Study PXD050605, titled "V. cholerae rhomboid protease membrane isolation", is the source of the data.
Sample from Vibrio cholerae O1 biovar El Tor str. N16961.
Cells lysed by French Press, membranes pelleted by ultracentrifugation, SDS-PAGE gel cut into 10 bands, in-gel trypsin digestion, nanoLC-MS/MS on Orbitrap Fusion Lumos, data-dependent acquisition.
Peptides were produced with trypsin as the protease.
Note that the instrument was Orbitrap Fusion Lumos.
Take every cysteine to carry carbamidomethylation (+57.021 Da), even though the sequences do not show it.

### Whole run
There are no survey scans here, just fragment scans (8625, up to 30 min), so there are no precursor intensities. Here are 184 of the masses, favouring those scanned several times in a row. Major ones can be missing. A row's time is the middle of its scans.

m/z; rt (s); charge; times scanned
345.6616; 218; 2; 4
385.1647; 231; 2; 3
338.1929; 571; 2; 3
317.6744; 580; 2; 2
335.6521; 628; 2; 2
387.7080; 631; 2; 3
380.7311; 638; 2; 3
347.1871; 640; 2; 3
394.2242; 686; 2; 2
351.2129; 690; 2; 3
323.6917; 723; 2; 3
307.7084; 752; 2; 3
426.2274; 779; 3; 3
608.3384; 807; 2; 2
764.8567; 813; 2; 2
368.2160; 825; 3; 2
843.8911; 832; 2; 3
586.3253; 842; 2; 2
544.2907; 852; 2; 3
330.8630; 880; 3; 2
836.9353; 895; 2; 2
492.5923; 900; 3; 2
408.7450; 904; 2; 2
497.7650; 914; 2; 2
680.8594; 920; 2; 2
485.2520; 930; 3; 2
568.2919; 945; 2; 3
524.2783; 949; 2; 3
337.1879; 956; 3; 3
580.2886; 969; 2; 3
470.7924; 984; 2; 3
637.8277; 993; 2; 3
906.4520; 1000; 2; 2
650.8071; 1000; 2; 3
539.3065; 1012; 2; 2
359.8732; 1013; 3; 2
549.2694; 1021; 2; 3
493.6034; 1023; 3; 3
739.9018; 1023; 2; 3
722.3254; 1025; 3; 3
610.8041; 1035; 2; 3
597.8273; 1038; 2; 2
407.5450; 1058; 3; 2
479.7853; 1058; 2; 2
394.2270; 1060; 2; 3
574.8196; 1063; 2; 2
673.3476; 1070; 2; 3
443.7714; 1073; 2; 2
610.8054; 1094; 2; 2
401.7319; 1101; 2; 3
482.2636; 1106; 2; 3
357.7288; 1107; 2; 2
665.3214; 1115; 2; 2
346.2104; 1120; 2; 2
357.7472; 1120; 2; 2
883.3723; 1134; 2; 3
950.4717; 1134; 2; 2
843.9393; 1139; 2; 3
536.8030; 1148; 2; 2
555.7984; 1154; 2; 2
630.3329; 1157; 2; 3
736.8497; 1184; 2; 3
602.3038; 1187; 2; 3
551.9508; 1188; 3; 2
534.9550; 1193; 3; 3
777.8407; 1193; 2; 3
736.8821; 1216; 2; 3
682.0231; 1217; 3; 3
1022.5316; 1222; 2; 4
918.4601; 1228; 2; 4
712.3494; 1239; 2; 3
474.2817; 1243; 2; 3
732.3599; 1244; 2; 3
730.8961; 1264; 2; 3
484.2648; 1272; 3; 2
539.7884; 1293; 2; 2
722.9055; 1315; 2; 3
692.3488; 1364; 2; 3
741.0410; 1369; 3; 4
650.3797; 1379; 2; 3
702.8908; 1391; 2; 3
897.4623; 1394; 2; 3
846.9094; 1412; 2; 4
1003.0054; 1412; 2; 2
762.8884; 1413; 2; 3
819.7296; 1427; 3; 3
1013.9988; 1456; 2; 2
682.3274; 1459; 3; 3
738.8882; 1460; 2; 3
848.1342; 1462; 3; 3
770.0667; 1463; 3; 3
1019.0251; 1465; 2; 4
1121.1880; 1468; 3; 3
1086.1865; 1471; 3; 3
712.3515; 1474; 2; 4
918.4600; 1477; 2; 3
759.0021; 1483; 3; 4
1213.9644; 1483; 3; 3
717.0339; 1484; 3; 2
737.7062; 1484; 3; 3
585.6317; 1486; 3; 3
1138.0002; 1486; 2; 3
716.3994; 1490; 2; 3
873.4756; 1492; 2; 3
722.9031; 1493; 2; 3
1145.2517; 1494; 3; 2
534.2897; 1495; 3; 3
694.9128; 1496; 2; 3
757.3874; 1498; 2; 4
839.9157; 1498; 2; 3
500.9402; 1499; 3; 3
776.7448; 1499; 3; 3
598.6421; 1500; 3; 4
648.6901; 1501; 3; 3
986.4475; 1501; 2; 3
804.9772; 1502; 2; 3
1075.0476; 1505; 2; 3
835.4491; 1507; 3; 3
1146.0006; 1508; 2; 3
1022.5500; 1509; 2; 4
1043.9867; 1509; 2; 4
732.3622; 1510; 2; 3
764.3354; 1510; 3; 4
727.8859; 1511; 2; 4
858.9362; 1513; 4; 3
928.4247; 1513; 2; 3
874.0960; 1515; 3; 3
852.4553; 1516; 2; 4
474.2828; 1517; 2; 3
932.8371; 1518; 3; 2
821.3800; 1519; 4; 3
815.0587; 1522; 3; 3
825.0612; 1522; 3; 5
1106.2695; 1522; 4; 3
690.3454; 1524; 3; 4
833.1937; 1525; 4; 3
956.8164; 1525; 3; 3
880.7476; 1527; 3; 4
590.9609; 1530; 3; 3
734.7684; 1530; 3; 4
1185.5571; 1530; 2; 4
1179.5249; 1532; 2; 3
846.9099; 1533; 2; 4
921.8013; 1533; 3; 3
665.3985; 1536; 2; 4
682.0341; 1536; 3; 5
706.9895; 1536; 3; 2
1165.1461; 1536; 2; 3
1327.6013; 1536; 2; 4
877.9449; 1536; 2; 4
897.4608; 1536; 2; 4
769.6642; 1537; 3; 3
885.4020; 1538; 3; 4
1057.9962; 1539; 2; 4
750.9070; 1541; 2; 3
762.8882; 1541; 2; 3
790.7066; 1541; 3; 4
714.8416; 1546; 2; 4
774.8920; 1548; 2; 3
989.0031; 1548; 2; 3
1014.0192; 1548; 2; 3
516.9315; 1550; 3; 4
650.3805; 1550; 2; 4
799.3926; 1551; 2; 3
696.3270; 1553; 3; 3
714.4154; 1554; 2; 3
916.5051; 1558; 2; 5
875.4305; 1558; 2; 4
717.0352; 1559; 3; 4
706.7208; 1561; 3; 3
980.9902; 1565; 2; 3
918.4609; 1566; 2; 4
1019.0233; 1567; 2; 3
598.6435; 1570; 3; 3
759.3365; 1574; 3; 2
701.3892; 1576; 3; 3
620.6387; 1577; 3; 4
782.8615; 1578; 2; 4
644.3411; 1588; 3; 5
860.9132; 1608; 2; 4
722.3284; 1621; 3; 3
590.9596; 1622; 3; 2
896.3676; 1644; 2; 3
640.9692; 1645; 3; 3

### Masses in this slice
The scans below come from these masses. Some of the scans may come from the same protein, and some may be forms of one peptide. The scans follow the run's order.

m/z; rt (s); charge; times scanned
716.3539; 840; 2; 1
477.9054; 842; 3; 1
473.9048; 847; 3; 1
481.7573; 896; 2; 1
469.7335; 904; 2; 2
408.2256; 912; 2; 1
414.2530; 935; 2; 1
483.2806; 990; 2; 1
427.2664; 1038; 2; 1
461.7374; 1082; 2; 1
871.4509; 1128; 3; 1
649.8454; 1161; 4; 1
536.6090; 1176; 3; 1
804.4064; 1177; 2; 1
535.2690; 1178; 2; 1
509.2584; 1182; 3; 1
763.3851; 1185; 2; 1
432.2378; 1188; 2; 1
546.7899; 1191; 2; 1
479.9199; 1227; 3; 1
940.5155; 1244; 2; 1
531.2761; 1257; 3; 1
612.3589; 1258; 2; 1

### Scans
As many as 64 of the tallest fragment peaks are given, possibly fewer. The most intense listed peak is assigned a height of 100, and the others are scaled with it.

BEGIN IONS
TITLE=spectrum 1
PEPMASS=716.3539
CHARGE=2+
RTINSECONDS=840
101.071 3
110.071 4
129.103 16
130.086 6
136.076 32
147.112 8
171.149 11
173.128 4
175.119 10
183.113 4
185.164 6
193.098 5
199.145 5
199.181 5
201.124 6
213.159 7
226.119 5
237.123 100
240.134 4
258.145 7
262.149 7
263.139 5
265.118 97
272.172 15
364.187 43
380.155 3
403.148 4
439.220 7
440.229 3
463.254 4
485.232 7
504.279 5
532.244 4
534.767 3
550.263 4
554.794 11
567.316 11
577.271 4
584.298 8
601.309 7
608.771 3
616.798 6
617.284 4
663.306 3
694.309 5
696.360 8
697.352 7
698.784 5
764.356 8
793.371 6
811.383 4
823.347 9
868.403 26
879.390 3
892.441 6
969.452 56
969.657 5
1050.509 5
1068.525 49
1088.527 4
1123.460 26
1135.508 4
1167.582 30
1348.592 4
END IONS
Candidate sequences:
1. TYVVTGDEKYEK (prob. 99%)
Protein: Methyl-accepting chemotaxis protein (VC_A0906, Q9KL42)
Matched peaks: 147.112 -> y1 +K; 439.220 -> y3 +YE; 567.316 -> y4 +K; 696.360 -> y5 +E; 811.383 -> y6 +D; 868.403 -> y7 +G; 969.452 -> y8 +T; 485.232 -> y8^2; 1068.525 -> y9 +V; 534.767 -> y9^2; 1167.582 -> y10 +V; 584.298 -> y10^2; 265.118 -> b2 +TY; 364.187 -> b3 +V; 463.254 -> b4 +V; 129.103 -> y1-H2O; 130.086 -> y1-NH3; 258.145 -> y2-H2O; 793.371 -> y6-H2O; 1050.509 -> y9-H2O; 237.123 -> a2; 171.149 -> internal VV-CO; 173.128 -> internal VT-CO; 183.113 -> internal VT-H2O; 199.145 -> internal VV; 201.124 -> internal VT; 263.139 -> internal YV; 403.148 -> internal TGDE; 136.076 -> imm Y

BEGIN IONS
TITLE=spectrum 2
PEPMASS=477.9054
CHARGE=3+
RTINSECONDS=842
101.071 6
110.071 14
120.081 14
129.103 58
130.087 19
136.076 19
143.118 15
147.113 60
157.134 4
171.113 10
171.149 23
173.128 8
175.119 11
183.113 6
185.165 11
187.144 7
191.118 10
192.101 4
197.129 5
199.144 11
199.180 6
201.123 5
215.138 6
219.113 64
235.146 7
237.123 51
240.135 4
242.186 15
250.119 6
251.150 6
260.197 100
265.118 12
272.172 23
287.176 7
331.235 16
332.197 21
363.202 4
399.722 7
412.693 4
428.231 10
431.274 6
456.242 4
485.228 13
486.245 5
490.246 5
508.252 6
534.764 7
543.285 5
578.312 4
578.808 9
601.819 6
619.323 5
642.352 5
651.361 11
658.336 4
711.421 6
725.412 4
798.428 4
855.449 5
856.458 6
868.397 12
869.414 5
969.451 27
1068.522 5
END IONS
Same neutral mass as scan 1, at another charge and at about the same time. Recurring here: scan 1's b2, y1, y7, y8, y8^2, y9 and y9^2.
Candidate sequences:
1. TYVVTGDEKYEK (prob. 90%)
Protein: Methyl-accepting chemotaxis protein (VC_A0906, Q9KL42)
Matched peaks: 147.113 -> y1 +K; 868.397 -> y7; 969.451 -> y8 +T; 485.228 -> y8^2; 1068.522 -> y9 +V; 534.764 -> y9^2; 265.118 -> b2 +TY; 129.103 -> y1-H2O; 130.087 -> y1-NH3; 237.123 -> a2; 136.076 -> imm Y

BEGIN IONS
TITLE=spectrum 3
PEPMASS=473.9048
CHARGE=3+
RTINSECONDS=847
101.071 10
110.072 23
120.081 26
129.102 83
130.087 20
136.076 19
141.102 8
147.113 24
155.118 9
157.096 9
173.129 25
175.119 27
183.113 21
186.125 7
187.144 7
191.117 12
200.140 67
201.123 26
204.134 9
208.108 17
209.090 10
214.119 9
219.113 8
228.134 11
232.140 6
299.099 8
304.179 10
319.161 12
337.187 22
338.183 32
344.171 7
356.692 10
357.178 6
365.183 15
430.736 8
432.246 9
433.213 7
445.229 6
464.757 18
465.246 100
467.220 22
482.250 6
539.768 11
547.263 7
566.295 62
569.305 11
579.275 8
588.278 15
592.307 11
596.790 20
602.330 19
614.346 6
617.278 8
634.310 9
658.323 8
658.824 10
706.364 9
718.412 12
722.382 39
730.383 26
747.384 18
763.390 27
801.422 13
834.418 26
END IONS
Candidate sequences:
1. NINDSLGHHIGDK (prob. 99%)
Protein: cyclic-guanylate-specific phosphodiesterase (VC_0653, Q9KU70)
Matched peaks: 147.113 -> y1 +K; 319.161 -> y3 +GD; 432.246 -> y4 +I; 569.305 -> y5 +H; 706.364 -> y6 +H; 763.390 -> y7 +G; 482.250 -> y9^2 +SL; 539.768 -> y10^2 +D; 596.790 -> y11^2 +N; 228.134 -> b2 +NI; 129.102 -> y1-H2O; 130.087 -> y1-NH3; 588.278 -> y11-NH3^2; 200.140 -> a2; 445.229 -> internal LGHH; 110.072 -> imm H

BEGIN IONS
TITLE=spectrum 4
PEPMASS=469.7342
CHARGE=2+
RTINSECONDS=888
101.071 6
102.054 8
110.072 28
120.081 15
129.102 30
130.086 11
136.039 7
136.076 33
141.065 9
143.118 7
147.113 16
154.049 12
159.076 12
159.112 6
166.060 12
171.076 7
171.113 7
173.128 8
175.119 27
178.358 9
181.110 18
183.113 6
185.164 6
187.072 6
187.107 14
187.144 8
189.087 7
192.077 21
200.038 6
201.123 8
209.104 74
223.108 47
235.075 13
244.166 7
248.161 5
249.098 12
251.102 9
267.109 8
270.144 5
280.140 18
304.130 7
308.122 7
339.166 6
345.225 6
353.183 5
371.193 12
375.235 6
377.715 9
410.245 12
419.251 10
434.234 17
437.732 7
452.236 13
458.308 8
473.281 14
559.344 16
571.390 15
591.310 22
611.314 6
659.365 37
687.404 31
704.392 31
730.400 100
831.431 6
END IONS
Candidate sequences:
1. SM(+15.99)LSESLR (prob. 90%)
Protein: Twitching motility protein PilT (VC_0462, Q9KUQ3)
Matched peaks: 175.119 -> y1 +R; 375.235 -> y3 +SL; 591.310 -> y5 +SE; 704.392 -> y6 +L; 235.075 -> b2 +SM(+15.99); 171.076 -> b2-CH4SO; 371.193 -> b4-CH4SO; 437.732 -> precursor-CH4SO^2; 102.054 -> imm E
Looks chimeric with: AHAWLQGR (2+), giving 209.104 -> b2; 280.140 -> b3; 473.281 -> y4; 659.365 -> y5; 730.400 -> y6

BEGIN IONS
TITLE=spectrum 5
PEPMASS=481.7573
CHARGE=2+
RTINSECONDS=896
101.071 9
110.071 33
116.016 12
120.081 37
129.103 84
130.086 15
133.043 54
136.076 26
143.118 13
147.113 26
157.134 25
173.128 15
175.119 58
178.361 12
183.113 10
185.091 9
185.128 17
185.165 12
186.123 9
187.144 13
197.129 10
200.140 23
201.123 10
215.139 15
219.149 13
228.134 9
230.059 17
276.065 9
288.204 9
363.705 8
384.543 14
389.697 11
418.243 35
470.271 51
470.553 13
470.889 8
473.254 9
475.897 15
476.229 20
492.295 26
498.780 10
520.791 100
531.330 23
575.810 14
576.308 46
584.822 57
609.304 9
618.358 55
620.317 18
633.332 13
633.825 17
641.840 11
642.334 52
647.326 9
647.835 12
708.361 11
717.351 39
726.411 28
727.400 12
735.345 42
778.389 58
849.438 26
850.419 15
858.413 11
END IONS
Candidate sequences:
1. LACSIGSVR (prob. 99%)
Protein: cyclic-guanylate-specific phosphodiesterase (VC_0653, Q9KU70)
Matched peaks: 175.119 -> y1 +R; 418.243 -> y4 +GSV; 531.330 -> y5 +I; 618.358 -> y6 +S; 778.389 -> y7 +C; 389.697 -> y7^2; 849.438 -> y8 +A; 185.128 -> b2 +LA; 157.134 -> a2; 133.043 -> imm C(cam)

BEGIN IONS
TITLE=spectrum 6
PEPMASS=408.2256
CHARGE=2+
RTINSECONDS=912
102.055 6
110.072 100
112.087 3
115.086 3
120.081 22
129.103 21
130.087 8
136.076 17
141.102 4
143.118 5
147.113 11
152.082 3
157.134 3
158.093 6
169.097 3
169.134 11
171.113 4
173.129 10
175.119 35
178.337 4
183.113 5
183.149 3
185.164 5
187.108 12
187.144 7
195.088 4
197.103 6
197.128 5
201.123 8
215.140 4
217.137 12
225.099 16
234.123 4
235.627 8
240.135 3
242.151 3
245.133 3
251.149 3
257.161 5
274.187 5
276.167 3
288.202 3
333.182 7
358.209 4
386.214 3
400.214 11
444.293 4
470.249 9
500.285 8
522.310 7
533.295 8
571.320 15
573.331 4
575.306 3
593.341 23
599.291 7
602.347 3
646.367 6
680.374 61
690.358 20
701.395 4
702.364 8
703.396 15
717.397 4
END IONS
Candidate sequences:
1. IMAPIDR (prob. 90%)
Protein: Methyl-accepting chemotaxis protein (VC_A0906, Q9KL42)
Matched peaks: 175.119 -> y1 +R; 500.285 -> y4 +PID; 571.320 -> y5 +A; 702.364 -> y6 +M; 245.133 -> b2 +IM; 158.093 -> y1-NH3; 217.137 -> a2; 112.087 -> imm R-NH3

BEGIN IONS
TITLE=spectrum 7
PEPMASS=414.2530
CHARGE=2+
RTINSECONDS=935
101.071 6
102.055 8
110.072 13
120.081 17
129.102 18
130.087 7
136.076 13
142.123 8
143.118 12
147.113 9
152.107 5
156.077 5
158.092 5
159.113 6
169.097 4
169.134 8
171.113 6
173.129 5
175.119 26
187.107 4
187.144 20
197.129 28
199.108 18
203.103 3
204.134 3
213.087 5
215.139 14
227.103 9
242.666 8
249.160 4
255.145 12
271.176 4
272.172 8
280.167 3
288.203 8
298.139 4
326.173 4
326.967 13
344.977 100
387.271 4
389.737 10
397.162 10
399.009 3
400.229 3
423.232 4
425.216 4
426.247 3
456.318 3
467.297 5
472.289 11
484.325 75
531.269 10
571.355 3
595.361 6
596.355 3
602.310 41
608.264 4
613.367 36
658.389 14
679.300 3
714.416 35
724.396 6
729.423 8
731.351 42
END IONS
Candidate sequences:
1. LTEPVIR (prob. 99%)
Protein: Bifunctional protein PutA (putA, A0A5C9SX88)
Matched peaks: 175.119 -> y1 +R; 288.203 -> y2 +I; 387.271 -> y3 +V; 484.325 -> y4 +P; 242.666 -> y4^2; 613.367 -> y5 +E; 714.416 -> y6 +T; 215.139 -> b2 +LT; 158.092 -> y1-NH3; 271.176 -> y2-NH3; 467.297 -> y4-NH3; 595.361 -> y5-H2O; 197.129 -> b2-H2O; 326.173 -> b3-H2O; 187.144 -> a2; 102.055 -> imm E

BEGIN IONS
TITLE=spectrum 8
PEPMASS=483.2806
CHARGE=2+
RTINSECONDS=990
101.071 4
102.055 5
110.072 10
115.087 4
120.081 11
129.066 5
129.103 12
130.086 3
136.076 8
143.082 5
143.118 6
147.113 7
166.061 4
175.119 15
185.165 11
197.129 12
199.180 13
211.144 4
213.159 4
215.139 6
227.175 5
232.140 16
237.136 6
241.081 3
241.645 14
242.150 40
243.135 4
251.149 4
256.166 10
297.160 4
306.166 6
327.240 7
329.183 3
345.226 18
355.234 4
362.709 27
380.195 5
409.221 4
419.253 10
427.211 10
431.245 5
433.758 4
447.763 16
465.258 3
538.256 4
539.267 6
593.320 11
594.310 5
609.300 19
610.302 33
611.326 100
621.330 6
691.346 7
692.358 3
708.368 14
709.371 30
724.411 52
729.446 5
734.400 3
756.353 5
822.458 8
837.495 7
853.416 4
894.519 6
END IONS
Candidate sequences:
1. AGLIEHLGR (prob. 99%)
Protein: cyclic-guanylate-specific phosphodiesterase (VC_0653, Q9KU70)
Matched peaks: 175.119 -> y1 +R; 232.140 -> y2 +G; 345.226 -> y3 +L; 241.645 -> y4^2 +H; 611.326 -> y5 +E; 306.166 -> y5^2; 724.411 -> y6 +I; 362.709 -> y6^2; 837.495 -> y7 +L; 419.253 -> y7^2; 894.519 -> y8 +G; 447.763 -> y8^2; 129.066 -> b2 +AG; 242.150 -> b3 +L; 355.234 -> b4 +I; 621.330 -> b6 +EH; 465.258 -> y4-NH3; 593.320 -> y5-H2O; 297.160 -> y5-H2O^2; 101.071 -> a2; 327.240 -> a4; 199.180 -> internal LI-CO; 215.139 -> internal IE-CO; 227.175 -> internal LI; 243.135 -> internal IE; 251.149 -> internal HL; 380.195 -> internal IEH; 102.055 -> imm E; 110.072 -> imm H
Looks chimeric with: AAIVAEYAR (2+), giving 143.082 -> b2; 256.166 -> b3; 409.221 -> y3; 609.300 -> y5; 708.368 -> y6

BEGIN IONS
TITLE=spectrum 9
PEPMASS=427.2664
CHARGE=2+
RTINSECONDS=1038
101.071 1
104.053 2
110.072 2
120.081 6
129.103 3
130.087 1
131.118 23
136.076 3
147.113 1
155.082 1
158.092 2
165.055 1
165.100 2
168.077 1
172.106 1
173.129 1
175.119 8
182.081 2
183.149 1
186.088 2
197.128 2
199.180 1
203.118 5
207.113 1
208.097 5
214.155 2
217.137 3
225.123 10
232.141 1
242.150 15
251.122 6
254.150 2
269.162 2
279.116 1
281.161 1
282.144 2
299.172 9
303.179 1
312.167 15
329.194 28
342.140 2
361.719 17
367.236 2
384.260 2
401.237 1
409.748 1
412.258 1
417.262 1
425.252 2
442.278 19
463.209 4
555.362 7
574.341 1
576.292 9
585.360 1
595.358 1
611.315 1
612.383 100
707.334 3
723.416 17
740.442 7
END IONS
Candidate sequences:
1. LQGILPGR (prob. 99%)
Protein: cyclic-guanylate-specific phosphodiesterase (VC_0653, Q9KU70)
Matched peaks: 175.119 -> y1 +R; 232.141 -> y2 +G; 329.194 -> y3 +P; 442.278 -> y4 +L; 555.362 -> y5 +I; 612.383 -> y6 +G; 740.442 -> y7 +Q; 242.150 -> b2 +LQ; 299.172 -> b3 +G; 412.258 -> b4 +I; 158.092 -> y1-NH3; 312.167 -> y3-NH3; 425.252 -> y4-NH3; 595.358 -> y6-NH3; 723.416 -> y7-NH3; 225.123 -> b2-NH3; 281.161 -> b3-H2O; 282.144 -> b3-NH3; 214.155 -> a2; 384.260 -> a4; 155.082 -> internal PG; 186.088 -> internal QG; 101.071 -> imm Q

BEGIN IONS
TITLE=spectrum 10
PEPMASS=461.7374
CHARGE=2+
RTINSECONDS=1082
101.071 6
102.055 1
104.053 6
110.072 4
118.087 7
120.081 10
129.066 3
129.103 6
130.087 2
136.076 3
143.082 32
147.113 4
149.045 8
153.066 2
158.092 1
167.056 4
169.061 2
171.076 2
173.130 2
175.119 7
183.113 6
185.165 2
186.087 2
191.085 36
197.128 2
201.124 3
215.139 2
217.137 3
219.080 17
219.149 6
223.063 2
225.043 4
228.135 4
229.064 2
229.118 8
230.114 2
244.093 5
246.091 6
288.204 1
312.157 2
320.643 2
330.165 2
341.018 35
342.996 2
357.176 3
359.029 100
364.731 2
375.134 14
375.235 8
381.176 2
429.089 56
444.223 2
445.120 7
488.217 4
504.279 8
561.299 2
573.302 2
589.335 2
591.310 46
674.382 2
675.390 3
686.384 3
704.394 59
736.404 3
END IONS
Against scan 4, this peptide measures about 15.99 Da lighter. Shared peaks include that scan's y1, y3, y5 and y6. Shifted by that mass: scan 4's b2 to 219.080.
Candidate sequences:
1. SMLSESLR (prob. 99%)
Protein: Twitching motility protein PilT (VC_0462, Q9KUQ3)
Matched peaks: 175.119 -> y1 +R; 288.204 -> y2 +L; 375.235 -> y3 +S; 504.279 -> y4 +E; 591.310 -> y5 +S; 704.394 -> y6 +L; 219.080 -> b2 +SM; 158.092 -> y1-NH3; 573.302 -> y5-H2O; 686.384 -> y6-H2O; 191.085 -> a2; 312.157 -> internal LSE-H2O; 330.165 -> internal LSE; 102.055 -> imm E; 104.053 -> imm M

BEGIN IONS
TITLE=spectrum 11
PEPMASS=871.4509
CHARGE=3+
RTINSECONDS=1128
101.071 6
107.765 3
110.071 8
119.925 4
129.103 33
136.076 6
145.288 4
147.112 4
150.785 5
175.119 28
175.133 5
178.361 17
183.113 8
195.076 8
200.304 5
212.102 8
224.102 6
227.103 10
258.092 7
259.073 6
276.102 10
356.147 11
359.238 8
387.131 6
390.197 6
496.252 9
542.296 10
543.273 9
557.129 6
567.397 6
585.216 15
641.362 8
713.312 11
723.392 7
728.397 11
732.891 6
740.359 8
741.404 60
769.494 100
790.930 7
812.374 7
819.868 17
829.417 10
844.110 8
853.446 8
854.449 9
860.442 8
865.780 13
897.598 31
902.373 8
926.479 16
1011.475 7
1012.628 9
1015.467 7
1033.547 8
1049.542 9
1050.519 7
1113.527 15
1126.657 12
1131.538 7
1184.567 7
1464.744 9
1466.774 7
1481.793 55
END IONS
Candidate sequences:
1. QM(+15.99)QSGGKDALVPEENDKPTVIALR (prob. 90%)
Protein: DNA-directed RNA polymerase subunit omega (rpoZ, Q9KNM3)
Matched peaks: 175.119 -> y1 +R; 359.238 -> y3 +AL; 769.494 -> y7; 897.598 -> y8 +K; 1012.628 -> y9 +D; 1126.657 -> y10 +N; 1481.793 -> y13 +PEE; 741.404 -> y13^2; 790.930 -> y14^2 +V; 276.102 -> b2 +QM(+15.99); 1131.538 -> b11; 1464.744 -> y13-NH3; 732.891 -> y13-NH3^2; 212.102 -> b2-CH4SO; 258.092 -> b2-H2O; 259.073 -> b2-NH3; 387.131 -> b3-NH3; 902.373 -> b9-NH3; 1015.467 -> b10-NH3; 1113.527 -> b11-H2O; 101.071 -> a1; 865.780 -> precursor-NH3^3; 227.103 -> internal PE; 356.147 -> internal PEE; 585.216 -> internal PEEND; 713.312 -> internal PEENDK

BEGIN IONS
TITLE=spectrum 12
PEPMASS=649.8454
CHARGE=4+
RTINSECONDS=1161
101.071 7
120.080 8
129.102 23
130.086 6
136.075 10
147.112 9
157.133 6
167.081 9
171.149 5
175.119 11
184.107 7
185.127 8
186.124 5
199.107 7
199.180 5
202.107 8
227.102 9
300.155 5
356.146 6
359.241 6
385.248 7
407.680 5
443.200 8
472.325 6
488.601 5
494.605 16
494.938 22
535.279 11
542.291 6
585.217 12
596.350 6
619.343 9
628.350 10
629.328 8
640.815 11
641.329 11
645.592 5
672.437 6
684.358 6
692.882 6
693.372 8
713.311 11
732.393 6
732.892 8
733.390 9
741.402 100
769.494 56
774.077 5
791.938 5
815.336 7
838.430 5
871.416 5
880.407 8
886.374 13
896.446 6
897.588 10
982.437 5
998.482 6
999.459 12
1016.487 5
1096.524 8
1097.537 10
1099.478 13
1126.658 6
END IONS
Against scan 11, the neutral mass is about 15.98 Da lighter. The peaks in common include scan 11's y1, y3, y7, y8, y10 and y13^2.
Candidate sequences:
1. QMQSGGKDALVPEENDKPTVIALR (prob. 90%)
Protein: DNA-directed RNA polymerase subunit omega (rpoZ, Q9KNM3)
Matched peaks: 175.119 -> y1 +R; 359.241 -> y3 +AL; 472.325 -> y4 +I; 672.437 -> y6 +TV; 769.494 -> y7 +P; 385.248 -> y7^2; 897.588 -> y8 +K; 1126.658 -> y10 +ND; 628.350 -> y11^2 +E; 692.882 -> y12^2 +E; 741.402 -> y13^2 +P; 494.605 -> y13^3; 1016.487 -> b10; 619.343 -> y11-H2O^2; 684.358 -> y12-NH3^2; 732.393 -> y13-H2O^2; 732.892 -> y13-NH3^2; 815.336 -> b8-NH3; 407.680 -> b8-H2O^2; 886.374 -> b9-NH3; 443.200 -> b9-H2O^2; 998.482 -> b10-H2O; 999.459 -> b10-NH3; 1097.537 -> b11-H2O; 101.071 -> a1; 157.133 -> internal AL-CO; 185.127 -> internal AL; 186.124 -> internal GK; 199.107 -> internal PT; 227.102 -> internal PE; 300.155 -> internal DAL; 356.146 -> internal PEE; 585.217 -> internal PEEND; 713.311 -> internal PEENDK; 494.938 -> y13^3 iso1; 733.390 -> y13-NH3^2 iso1

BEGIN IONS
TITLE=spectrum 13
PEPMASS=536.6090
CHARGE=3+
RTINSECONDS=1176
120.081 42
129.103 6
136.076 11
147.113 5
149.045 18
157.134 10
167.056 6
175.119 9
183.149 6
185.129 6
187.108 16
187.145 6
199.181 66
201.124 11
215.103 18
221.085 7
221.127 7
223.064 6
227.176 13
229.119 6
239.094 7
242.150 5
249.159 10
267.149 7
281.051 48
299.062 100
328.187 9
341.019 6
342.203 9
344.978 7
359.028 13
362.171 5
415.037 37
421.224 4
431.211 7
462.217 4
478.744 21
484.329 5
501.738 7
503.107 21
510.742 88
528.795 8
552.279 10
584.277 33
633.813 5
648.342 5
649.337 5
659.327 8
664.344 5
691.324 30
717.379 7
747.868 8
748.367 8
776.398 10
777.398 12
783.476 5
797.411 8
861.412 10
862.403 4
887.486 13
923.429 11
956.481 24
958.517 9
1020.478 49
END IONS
Candidate sequences:
1. IIDVFPGSDKDM(+15.99)VR (prob. 99%)
Protein: Twitching motility protein PilT (VC_0462, Q9KUQ3)
Matched peaks: 175.119 -> y1 +R; 421.224 -> y3 +M(+15.99)V; 664.344 -> y5 +KD; 923.429 -> y8 +GSD; 462.217 -> y8^2; 1020.478 -> y9 +P; 510.742 -> y9^2; 584.277 -> y10^2 +F; 633.813 -> y11^2 +V; 691.324 -> y12^2 +D; 747.868 -> y13^2 +I; 227.176 -> b2 +II; 342.203 -> b3 +D; 956.481 -> y9-CH4SO; 478.744 -> y9-CH4SO^2; 501.738 -> y9-H2O^2; 552.279 -> y10-CH4SO^2; 659.327 -> y12-CH4SO^2; 199.181 -> a2; 328.187 -> internal IDV; 362.171 -> internal DVF; 120.081 -> imm F; 748.367 -> y13^2 iso1

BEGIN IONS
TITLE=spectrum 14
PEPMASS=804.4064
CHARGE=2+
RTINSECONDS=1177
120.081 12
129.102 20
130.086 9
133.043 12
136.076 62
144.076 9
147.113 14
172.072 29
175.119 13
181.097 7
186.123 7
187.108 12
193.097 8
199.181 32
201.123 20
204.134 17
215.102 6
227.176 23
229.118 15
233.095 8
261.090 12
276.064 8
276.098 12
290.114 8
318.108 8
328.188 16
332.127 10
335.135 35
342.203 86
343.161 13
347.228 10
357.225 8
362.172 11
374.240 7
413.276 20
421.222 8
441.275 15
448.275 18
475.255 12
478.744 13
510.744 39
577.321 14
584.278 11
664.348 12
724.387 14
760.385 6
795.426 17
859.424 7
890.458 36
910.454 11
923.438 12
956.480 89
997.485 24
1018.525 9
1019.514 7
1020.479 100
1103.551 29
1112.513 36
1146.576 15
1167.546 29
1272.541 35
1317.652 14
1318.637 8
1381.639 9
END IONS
The same neutral mass as scan 13, at another charge and at about the same time. Shared peaks include that scan's b2, b3, y1, y3, y5, y9, y9^2 and y10^2.
Candidate sequences:
1. IIDVFPGSDKDM(+15.99)VR (prob. 99%)
Protein: Twitching motility protein PilT (VC_0462, Q9KUQ3)
Matched peaks: 175.119 -> y1 +R; 421.222 -> y3 +M(+15.99)V; 664.348 -> y5 +KD; 1020.479 -> y9; 510.744 -> y9^2; 1167.546 -> y10 +F; 584.278 -> y10^2; 1381.639 -> y12 +DV; 227.176 -> b2 +II; 342.203 -> b3 +D; 441.275 -> b4 +V; 357.225 -> y3-CH4SO; 859.424 -> y8-CH4SO; 956.480 -> y9-CH4SO; 478.744 -> y9-CH4SO^2; 1103.551 -> y10-CH4SO; 1317.652 -> y12-CH4SO; 199.181 -> a2; 413.276 -> a4; 328.188 -> internal IDV; 362.172 -> internal DVF; 475.255 -> internal IDVF; 120.081 -> imm F
Looks chimeric with: NGYCDSDAFETSLK (2+), giving 147.113 -> y1; 172.072 -> b2; 335.135 -> b3; 347.228 -> y3; 448.275 -> y4; 577.321 -> y5; 724.387 -> y6; 795.426 -> y7; 910.454 -> y8; 997.485 -> y9; 1112.513 -> y10; 1272.541 -> y11

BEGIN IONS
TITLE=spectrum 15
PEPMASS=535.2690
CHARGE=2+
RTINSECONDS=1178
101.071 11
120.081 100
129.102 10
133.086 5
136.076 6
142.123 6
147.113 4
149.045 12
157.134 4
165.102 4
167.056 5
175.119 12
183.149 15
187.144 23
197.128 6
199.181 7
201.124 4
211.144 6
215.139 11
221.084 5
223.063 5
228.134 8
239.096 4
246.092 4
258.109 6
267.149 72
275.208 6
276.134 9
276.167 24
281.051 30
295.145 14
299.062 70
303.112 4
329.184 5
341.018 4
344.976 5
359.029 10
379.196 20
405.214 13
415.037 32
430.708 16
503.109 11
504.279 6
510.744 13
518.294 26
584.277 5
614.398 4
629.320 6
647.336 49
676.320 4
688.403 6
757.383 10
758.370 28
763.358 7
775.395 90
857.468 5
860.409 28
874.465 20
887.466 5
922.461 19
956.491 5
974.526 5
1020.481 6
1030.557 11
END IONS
Candidate sequences:
1. FFQELETR (prob. 99%)
Protein: Methyl-accepting chemotaxis protein (VC_A0906, Q9KL42)
Matched peaks: 175.119 -> y1 +R; 276.167 -> y2 +T; 405.214 -> y3 +E; 518.294 -> y4 +L; 647.336 -> y5 +E; 775.395 -> y6 +Q; 922.461 -> y7 +F; 295.145 -> b2 +FF; 629.320 -> y5-H2O; 757.383 -> y6-H2O; 758.370 -> y6-NH3; 379.196 -> y6-H2O^2; 267.149 -> a2; 258.109 -> internal QE; 276.134 -> internal FQ; 101.071 -> imm Q; 120.081 -> imm F
Looks chimeric with: ITLNMGVGEAINDKK (3+), giving 147.113 -> y1; 215.139 -> b2; 275.208 -> y2; 504.279 -> y4; 688.403 -> y6; 874.465 -> y8; 1030.557 -> y10

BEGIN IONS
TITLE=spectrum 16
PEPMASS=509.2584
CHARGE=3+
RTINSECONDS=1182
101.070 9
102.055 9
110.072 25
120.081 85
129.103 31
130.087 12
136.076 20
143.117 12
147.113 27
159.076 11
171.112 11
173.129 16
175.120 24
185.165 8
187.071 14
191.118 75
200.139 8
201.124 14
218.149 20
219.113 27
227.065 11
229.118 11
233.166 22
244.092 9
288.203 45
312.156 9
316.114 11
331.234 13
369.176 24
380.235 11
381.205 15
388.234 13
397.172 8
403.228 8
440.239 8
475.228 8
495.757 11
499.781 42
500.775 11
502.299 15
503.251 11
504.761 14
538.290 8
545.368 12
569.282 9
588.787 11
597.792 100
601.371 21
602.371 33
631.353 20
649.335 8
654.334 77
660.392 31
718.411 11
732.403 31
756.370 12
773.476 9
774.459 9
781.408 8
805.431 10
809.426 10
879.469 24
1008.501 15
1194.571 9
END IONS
Candidate sequences:
1. AFIGEEFTKDNVR (prob. 99%)
Protein: Phosphoglucomutase/phosphomannomutase, putative (VC_0611, Q9KUB2)
Matched peaks: 175.120 -> y1 +R; 388.234 -> y3 +NV; 631.353 -> y5 +KD; 732.403 -> y6 +T; 879.469 -> y7 +F; 440.239 -> y7^2; 504.761 -> y8^2 +E; 569.282 -> y9^2 +E; 1194.571 -> y10 +G; 597.792 -> y10^2; 654.334 -> y11^2 +I; 219.113 -> b2 +AF; 495.757 -> y8-H2O^2; 588.787 -> y10-H2O^2; 191.118 -> a2; 143.117 -> internal IG-CO; 159.076 -> internal GE-CO; 171.112 -> internal IG; 187.071 -> internal GE; 316.114 -> internal GEE; 102.055 -> imm E; 120.081 -> imm F

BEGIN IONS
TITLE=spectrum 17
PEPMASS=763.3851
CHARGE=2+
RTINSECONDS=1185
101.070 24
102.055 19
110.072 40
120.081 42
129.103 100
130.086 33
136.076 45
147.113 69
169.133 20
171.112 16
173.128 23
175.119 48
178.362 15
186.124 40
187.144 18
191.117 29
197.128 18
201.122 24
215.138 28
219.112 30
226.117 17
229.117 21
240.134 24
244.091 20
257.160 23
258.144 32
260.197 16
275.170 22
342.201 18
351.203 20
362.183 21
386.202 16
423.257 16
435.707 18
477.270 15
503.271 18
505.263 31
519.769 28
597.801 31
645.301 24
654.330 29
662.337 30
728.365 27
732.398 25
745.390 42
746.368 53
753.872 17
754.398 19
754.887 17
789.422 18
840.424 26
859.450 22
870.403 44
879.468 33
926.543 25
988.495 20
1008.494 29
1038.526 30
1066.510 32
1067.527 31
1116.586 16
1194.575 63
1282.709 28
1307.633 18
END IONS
Same neutral mass as scan 16, at another charge and at about the same time. Recurring here: that scan's b2, y1, y6, y7, y10 and y11^2.
Candidate sequences:
1. AFIGEEFTKDNVR (prob. 99%)
Protein: Phosphoglucomutase/phosphomannomutase, putative (VC_0611, Q9KUB2)
Matched peaks: 175.119 -> y1 +R; 732.398 -> y6; 879.468 -> y7 +F; 1008.494 -> y8 +E; 1194.575 -> y10 +GE; 654.330 -> y11^2 +I; 219.112 -> b2 +AF; 257.160 -> y2-NH3; 191.117 -> a2; 102.055 -> imm E; 120.081 -> imm F

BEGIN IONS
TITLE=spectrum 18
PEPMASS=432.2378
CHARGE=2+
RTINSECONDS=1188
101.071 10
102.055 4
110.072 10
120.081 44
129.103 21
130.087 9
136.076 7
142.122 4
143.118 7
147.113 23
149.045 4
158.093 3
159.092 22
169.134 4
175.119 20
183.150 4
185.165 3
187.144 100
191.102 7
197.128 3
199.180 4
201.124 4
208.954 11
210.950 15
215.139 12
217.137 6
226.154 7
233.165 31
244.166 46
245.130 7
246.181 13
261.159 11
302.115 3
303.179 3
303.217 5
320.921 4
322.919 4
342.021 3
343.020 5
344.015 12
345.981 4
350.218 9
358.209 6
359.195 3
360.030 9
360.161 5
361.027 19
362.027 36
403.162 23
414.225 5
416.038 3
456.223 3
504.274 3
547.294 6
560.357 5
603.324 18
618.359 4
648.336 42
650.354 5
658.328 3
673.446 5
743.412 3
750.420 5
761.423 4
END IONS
Candidate sequences:
1. TLTDWVK via the M+1 peak (prob. 80%)
2. FIMIDPK (prob. 10%)
Protein: Cyclic nucleotide-binding domain-containing protein (VC_0300, Q9KV57), if the peptide is right
Matched peaks, taking the likeliest candidate: 147.113 -> y1 +K; 246.181 -> y2 +V; 547.294 -> y4 +DW; 648.336 -> y5 +T; 761.423 -> y6 +L; 215.139 -> b2 +TL; 129.103 -> y1-H2O; 130.087 -> y1-NH3; 743.412 -> y6-H2O; 197.128 -> b2-H2O; 187.144 -> a2; 403.162 -> internal TDW; 159.092 -> imm W

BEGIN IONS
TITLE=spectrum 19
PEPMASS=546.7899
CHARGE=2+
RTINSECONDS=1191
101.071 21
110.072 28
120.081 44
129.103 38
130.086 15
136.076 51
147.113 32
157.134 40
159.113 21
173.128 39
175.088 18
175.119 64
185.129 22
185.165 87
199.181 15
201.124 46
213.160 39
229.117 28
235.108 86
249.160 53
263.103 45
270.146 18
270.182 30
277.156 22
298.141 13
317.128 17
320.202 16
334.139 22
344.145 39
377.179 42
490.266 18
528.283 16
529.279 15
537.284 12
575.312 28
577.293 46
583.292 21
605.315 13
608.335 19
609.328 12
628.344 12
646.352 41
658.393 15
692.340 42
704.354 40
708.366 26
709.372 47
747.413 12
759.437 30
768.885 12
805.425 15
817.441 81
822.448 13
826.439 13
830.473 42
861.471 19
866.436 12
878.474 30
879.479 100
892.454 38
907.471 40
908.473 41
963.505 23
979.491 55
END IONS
Candidate sequences:
1. ISSLSMDLAR (prob. 99%)
Protein: DNA translocase FtsK (ftsK, Q84I33)
Matched peaks: 175.119 -> y1 +R; 692.340 -> y6; 805.425 -> y7 +L; 892.454 -> y8 +S; 979.491 -> y9 +S; 201.124 -> b2 +IS; 270.146 -> b3-H2O; 173.128 -> a2

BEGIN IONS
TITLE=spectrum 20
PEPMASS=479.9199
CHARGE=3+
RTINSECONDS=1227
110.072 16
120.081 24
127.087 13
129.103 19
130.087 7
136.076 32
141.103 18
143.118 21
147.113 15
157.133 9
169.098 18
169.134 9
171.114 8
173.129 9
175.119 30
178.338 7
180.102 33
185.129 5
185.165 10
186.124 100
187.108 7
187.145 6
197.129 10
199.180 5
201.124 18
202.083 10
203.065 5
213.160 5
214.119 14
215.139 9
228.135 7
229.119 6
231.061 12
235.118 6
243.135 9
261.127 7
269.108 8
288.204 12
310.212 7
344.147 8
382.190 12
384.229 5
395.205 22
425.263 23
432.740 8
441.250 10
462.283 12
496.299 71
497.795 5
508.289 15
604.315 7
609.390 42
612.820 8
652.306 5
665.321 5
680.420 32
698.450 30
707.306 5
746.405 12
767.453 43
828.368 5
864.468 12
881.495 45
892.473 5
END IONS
Candidate sequences:
1. NVDDLNSAIAHIR (prob. 99%)
Protein: Methyl-accepting chemotaxis protein (VC_A0906, Q9KL42)
Matched peaks: 175.119 -> y1 +R; 288.204 -> y2 +I; 425.263 -> y3 +H; 496.299 -> y4 +A; 680.420 -> y6 +AI; 767.453 -> y7 +S; 384.229 -> y7^2; 881.495 -> y8 +N; 441.250 -> y8^2; 497.795 -> y9^2 +L; 612.820 -> y11^2 +DD; 214.119 -> b2 +NV; 864.468 -> y8-NH3; 432.740 -> y8-NH3^2; 186.124 -> a2; 157.133 -> internal AI-CO; 185.129 -> internal AI; 201.124 -> internal DL-CO; 202.083 -> internal NS; 203.065 -> internal DD-CO; 228.135 -> internal LN; 229.119 -> internal DL; 231.061 -> internal DD; 344.147 -> internal DDL; 110.072 -> imm H

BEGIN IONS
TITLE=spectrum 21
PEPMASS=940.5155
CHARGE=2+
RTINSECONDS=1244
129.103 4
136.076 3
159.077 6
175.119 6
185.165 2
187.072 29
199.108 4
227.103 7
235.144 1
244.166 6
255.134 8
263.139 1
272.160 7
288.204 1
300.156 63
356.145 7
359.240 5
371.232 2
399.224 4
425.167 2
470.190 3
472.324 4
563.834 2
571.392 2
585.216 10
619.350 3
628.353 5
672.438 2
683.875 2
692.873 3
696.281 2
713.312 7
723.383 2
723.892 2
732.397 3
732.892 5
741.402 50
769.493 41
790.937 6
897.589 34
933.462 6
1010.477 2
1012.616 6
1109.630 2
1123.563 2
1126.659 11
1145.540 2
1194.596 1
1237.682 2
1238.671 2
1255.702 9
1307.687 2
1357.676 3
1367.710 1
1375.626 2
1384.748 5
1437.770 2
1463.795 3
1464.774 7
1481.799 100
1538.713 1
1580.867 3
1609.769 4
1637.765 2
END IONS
Compared with scan 12, this peptide measures about 716.34 Da lighter. Shared peaks include that scan's y4, y6, y7, y8, y10, y11^2, y12^2 and y13^2. Shifted by that mass: that scan's b10 to 300.156 (b3 here).
Candidate sequences:
1. DALVPEENDKPTVIALR (prob. 90%)
Protein: DNA-directed RNA polymerase subunit omega (rpoZ, Q9KNM3)
Matched peaks: 175.119 -> y1 +R; 288.204 -> y2 +L; 359.240 -> y3 +A; 472.324 -> y4 +I; 571.392 -> y5 +V; 672.438 -> y6 +T; 769.493 -> y7 +P; 897.589 -> y8 +K; 1012.616 -> y9 +D; 1126.659 -> y10 +N; 563.834 -> y10^2; 1255.702 -> y11 +E; 628.353 -> y11^2; 1384.748 -> y12 +E; 692.873 -> y12^2; 1481.799 -> y13 +P; 741.402 -> y13^2; 1580.867 -> y14 +V; 790.937 -> y14^2; 187.072 -> b2 +DA; 300.156 -> b3 +L; 399.224 -> b4 +V; 1109.630 -> y10-NH3; 1237.682 -> y11-H2O; 1238.671 -> y11-NH3; 619.350 -> y11-H2O^2; 1367.710 -> y12-NH3; 683.875 -> y12-H2O^2; 1463.795 -> y13-H2O; 1464.774 -> y13-NH3; 732.397 -> y13-H2O^2; 732.892 -> y13-NH3^2; 159.077 -> a2; 272.160 -> a3; 371.232 -> a4; 199.108 -> internal PT; 227.103 -> internal PE; 356.145 -> internal PEE; 470.190 -> internal PEEN; 585.216 -> internal PEEND; 713.312 -> internal PEENDK

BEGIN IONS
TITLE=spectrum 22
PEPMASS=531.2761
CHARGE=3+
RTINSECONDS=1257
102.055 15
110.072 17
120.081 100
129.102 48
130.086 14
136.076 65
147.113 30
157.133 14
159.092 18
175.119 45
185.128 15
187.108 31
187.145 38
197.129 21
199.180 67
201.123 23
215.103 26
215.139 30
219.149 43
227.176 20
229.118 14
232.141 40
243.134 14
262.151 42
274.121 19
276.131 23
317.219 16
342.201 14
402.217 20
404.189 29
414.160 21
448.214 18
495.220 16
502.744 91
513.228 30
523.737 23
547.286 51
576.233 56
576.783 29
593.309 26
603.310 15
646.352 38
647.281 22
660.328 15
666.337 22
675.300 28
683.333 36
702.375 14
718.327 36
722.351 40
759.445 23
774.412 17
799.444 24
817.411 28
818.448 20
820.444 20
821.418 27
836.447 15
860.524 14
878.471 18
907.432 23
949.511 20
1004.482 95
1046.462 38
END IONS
Against scan 14, this peptide measures about 15.99 Da lighter. Shared peaks include that scan's b2, b3 and y1. Moved by the same mass, divided by the ion's charge: that scan's y9 to 1004.482, y9^2 to 502.744.
Candidate sequences:
1. IIDVFPGSDKDMVR (prob. 90%)
Protein: Twitching motility protein PilT (VC_0462, Q9KUQ3)
Matched peaks: 175.119 -> y1 +R; 907.432 -> y8; 1004.482 -> y9 +P; 502.744 -> y9^2; 683.333 -> y12^2 +DVF; 227.176 -> b2 +II; 342.201 -> b3 +D; 199.180 -> a2; 120.081 -> imm F

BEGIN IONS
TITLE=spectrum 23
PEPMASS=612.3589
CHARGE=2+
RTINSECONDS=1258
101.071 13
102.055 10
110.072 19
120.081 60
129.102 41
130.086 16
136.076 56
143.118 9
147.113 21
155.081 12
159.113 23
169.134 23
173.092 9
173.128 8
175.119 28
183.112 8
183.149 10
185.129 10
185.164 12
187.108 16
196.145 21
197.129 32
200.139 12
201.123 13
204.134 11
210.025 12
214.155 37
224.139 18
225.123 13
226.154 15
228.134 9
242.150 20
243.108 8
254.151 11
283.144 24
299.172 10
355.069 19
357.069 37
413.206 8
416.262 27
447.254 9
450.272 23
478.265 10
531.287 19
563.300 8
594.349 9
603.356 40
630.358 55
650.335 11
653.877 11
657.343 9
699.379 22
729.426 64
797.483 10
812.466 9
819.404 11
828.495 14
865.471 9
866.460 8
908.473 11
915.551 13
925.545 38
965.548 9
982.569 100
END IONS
Candidate sequences:
1. QLGPVVVDLQR (prob. 99%)
Protein: Methyl-accepting chemotaxis protein (VC_A0906, Q9KL42)
Matched peaks: 175.119 -> y1 +R; 416.262 -> y3 +LQ; 531.287 -> y4 +D; 630.358 -> y5 +V; 729.426 -> y6 +V; 828.495 -> y7 +V; 925.545 -> y8 +P; 982.569 -> y9 +G; 242.150 -> b2 +QL; 299.172 -> b3 +G; 965.548 -> y9-NH3; 224.139 -> b2-H2O; 225.123 -> b2-NH3; 478.265 -> b5-NH3; 101.071 -> a1; 214.155 -> a2; 603.356 -> precursor-H2O^2; 155.081 -> internal GP; 169.134 -> internal PV-CO; 197.129 -> internal PV; 254.151 -> internal GPV

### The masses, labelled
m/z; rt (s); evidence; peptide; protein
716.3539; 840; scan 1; TYVVTGDEKYEK; Methyl-accepting chemotaxis protein (Q9KL42)
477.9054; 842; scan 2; TYVVTGDEKYEK; Methyl-accepting chemotaxis protein (Q9KL42)
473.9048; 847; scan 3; NINDSLGHHIGDK; cyclic-guanylate-specific phosphodiesterase (Q9KU70)
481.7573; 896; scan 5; LACSIGSVR; cyclic-guanylate-specific phosphodiesterase (Q9KU70)
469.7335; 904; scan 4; SM(+15.99)LSESLR; Twitching motility protein PilT (Q9KUQ3)
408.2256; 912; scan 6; IMAPIDR; Methyl-accepting chemotaxis protein (Q9KL42)
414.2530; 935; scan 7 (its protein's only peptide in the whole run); LTEPVIR; putA (rests on one peptide)
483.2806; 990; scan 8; AGLIEHLGR; cyclic-guanylate-specific phosphodiesterase (Q9KU70)
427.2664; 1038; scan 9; LQGILPGR; cyclic-guanylate-specific phosphodiesterase (Q9KU70)
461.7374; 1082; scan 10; SMLSESLR; Twitching motility protein PilT (Q9KUQ3)
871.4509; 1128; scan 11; QM(+15.99)QSGGKDALVPEENDKPTVIALR; rpoZ
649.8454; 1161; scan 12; QMQSGGKDALVPEENDKPTVIALR; rpoZ
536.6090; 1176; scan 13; IIDVFPGSDKDM(+15.99)VR; Twitching motility protein PilT (Q9KUQ3)
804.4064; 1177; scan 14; IIDVFPGSDKDM(+15.99)VR; Twitching motility protein PilT (Q9KUQ3)
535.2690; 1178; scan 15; FFQELETR; Methyl-accepting chemotaxis protein (Q9KL42)
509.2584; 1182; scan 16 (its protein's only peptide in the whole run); AFIGEEFTKDNVR; Phosphoglucomutase/phosphomannomutase, putative (Q9KUB2) (rests on one peptide)
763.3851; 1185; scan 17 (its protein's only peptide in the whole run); AFIGEEFTKDNVR; Phosphoglucomutase/phosphomannomutase, putative (Q9KUB2) (rests on one peptide)
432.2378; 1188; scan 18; TLTDWVK via the M+1 peak (uncertain); Cyclic nucleotide-binding domain-containing protein (Q9KV57), if the peptide is right
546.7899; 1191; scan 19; ISSLSMDLAR; ftsK
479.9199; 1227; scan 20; NVDDLNSAIAHIR; Methyl-accepting chemotaxis protein (Q9KL42)
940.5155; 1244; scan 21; DALVPEENDKPTVIALR; rpoZ
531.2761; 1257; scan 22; IIDVFPGSDKDMVR; Twitching motility protein PilT (Q9KUQ3)
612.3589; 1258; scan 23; QLGPVVVDLQR; Methyl-accepting chemotaxis protein (Q9KL42)

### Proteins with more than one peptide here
- Scans 1, 2, 6, 15, 20 and 23: 5 peptides of Methyl-accepting chemotaxis protein (VC_A0906, Q9KL42). These scans cover residues 65-76, 195-209 and 554-577 of its 578 residues.
- Scans 3, 5, 8 and 9: 4 peptides of cyclic-guanylate-specific phosphodiesterase (VC_0653, Q9KU70). These scans cover residues 296-308, 372-380, 484-492 and 507-514 of its 684 residues.
- Scans 4, 10, 13, 14 and 22: 2 peptides of Twitching motility protein PilT (VC_0462, Q9KUQ3). These scans cover residues 240-261 of its 345 residues.
- Scans 11, 12 and 21: 2 peptides of DNA-directed RNA polymerase subunit omega (rpoZ, Q9KNM3). These scans cover residues 29-52 of its 90 residues.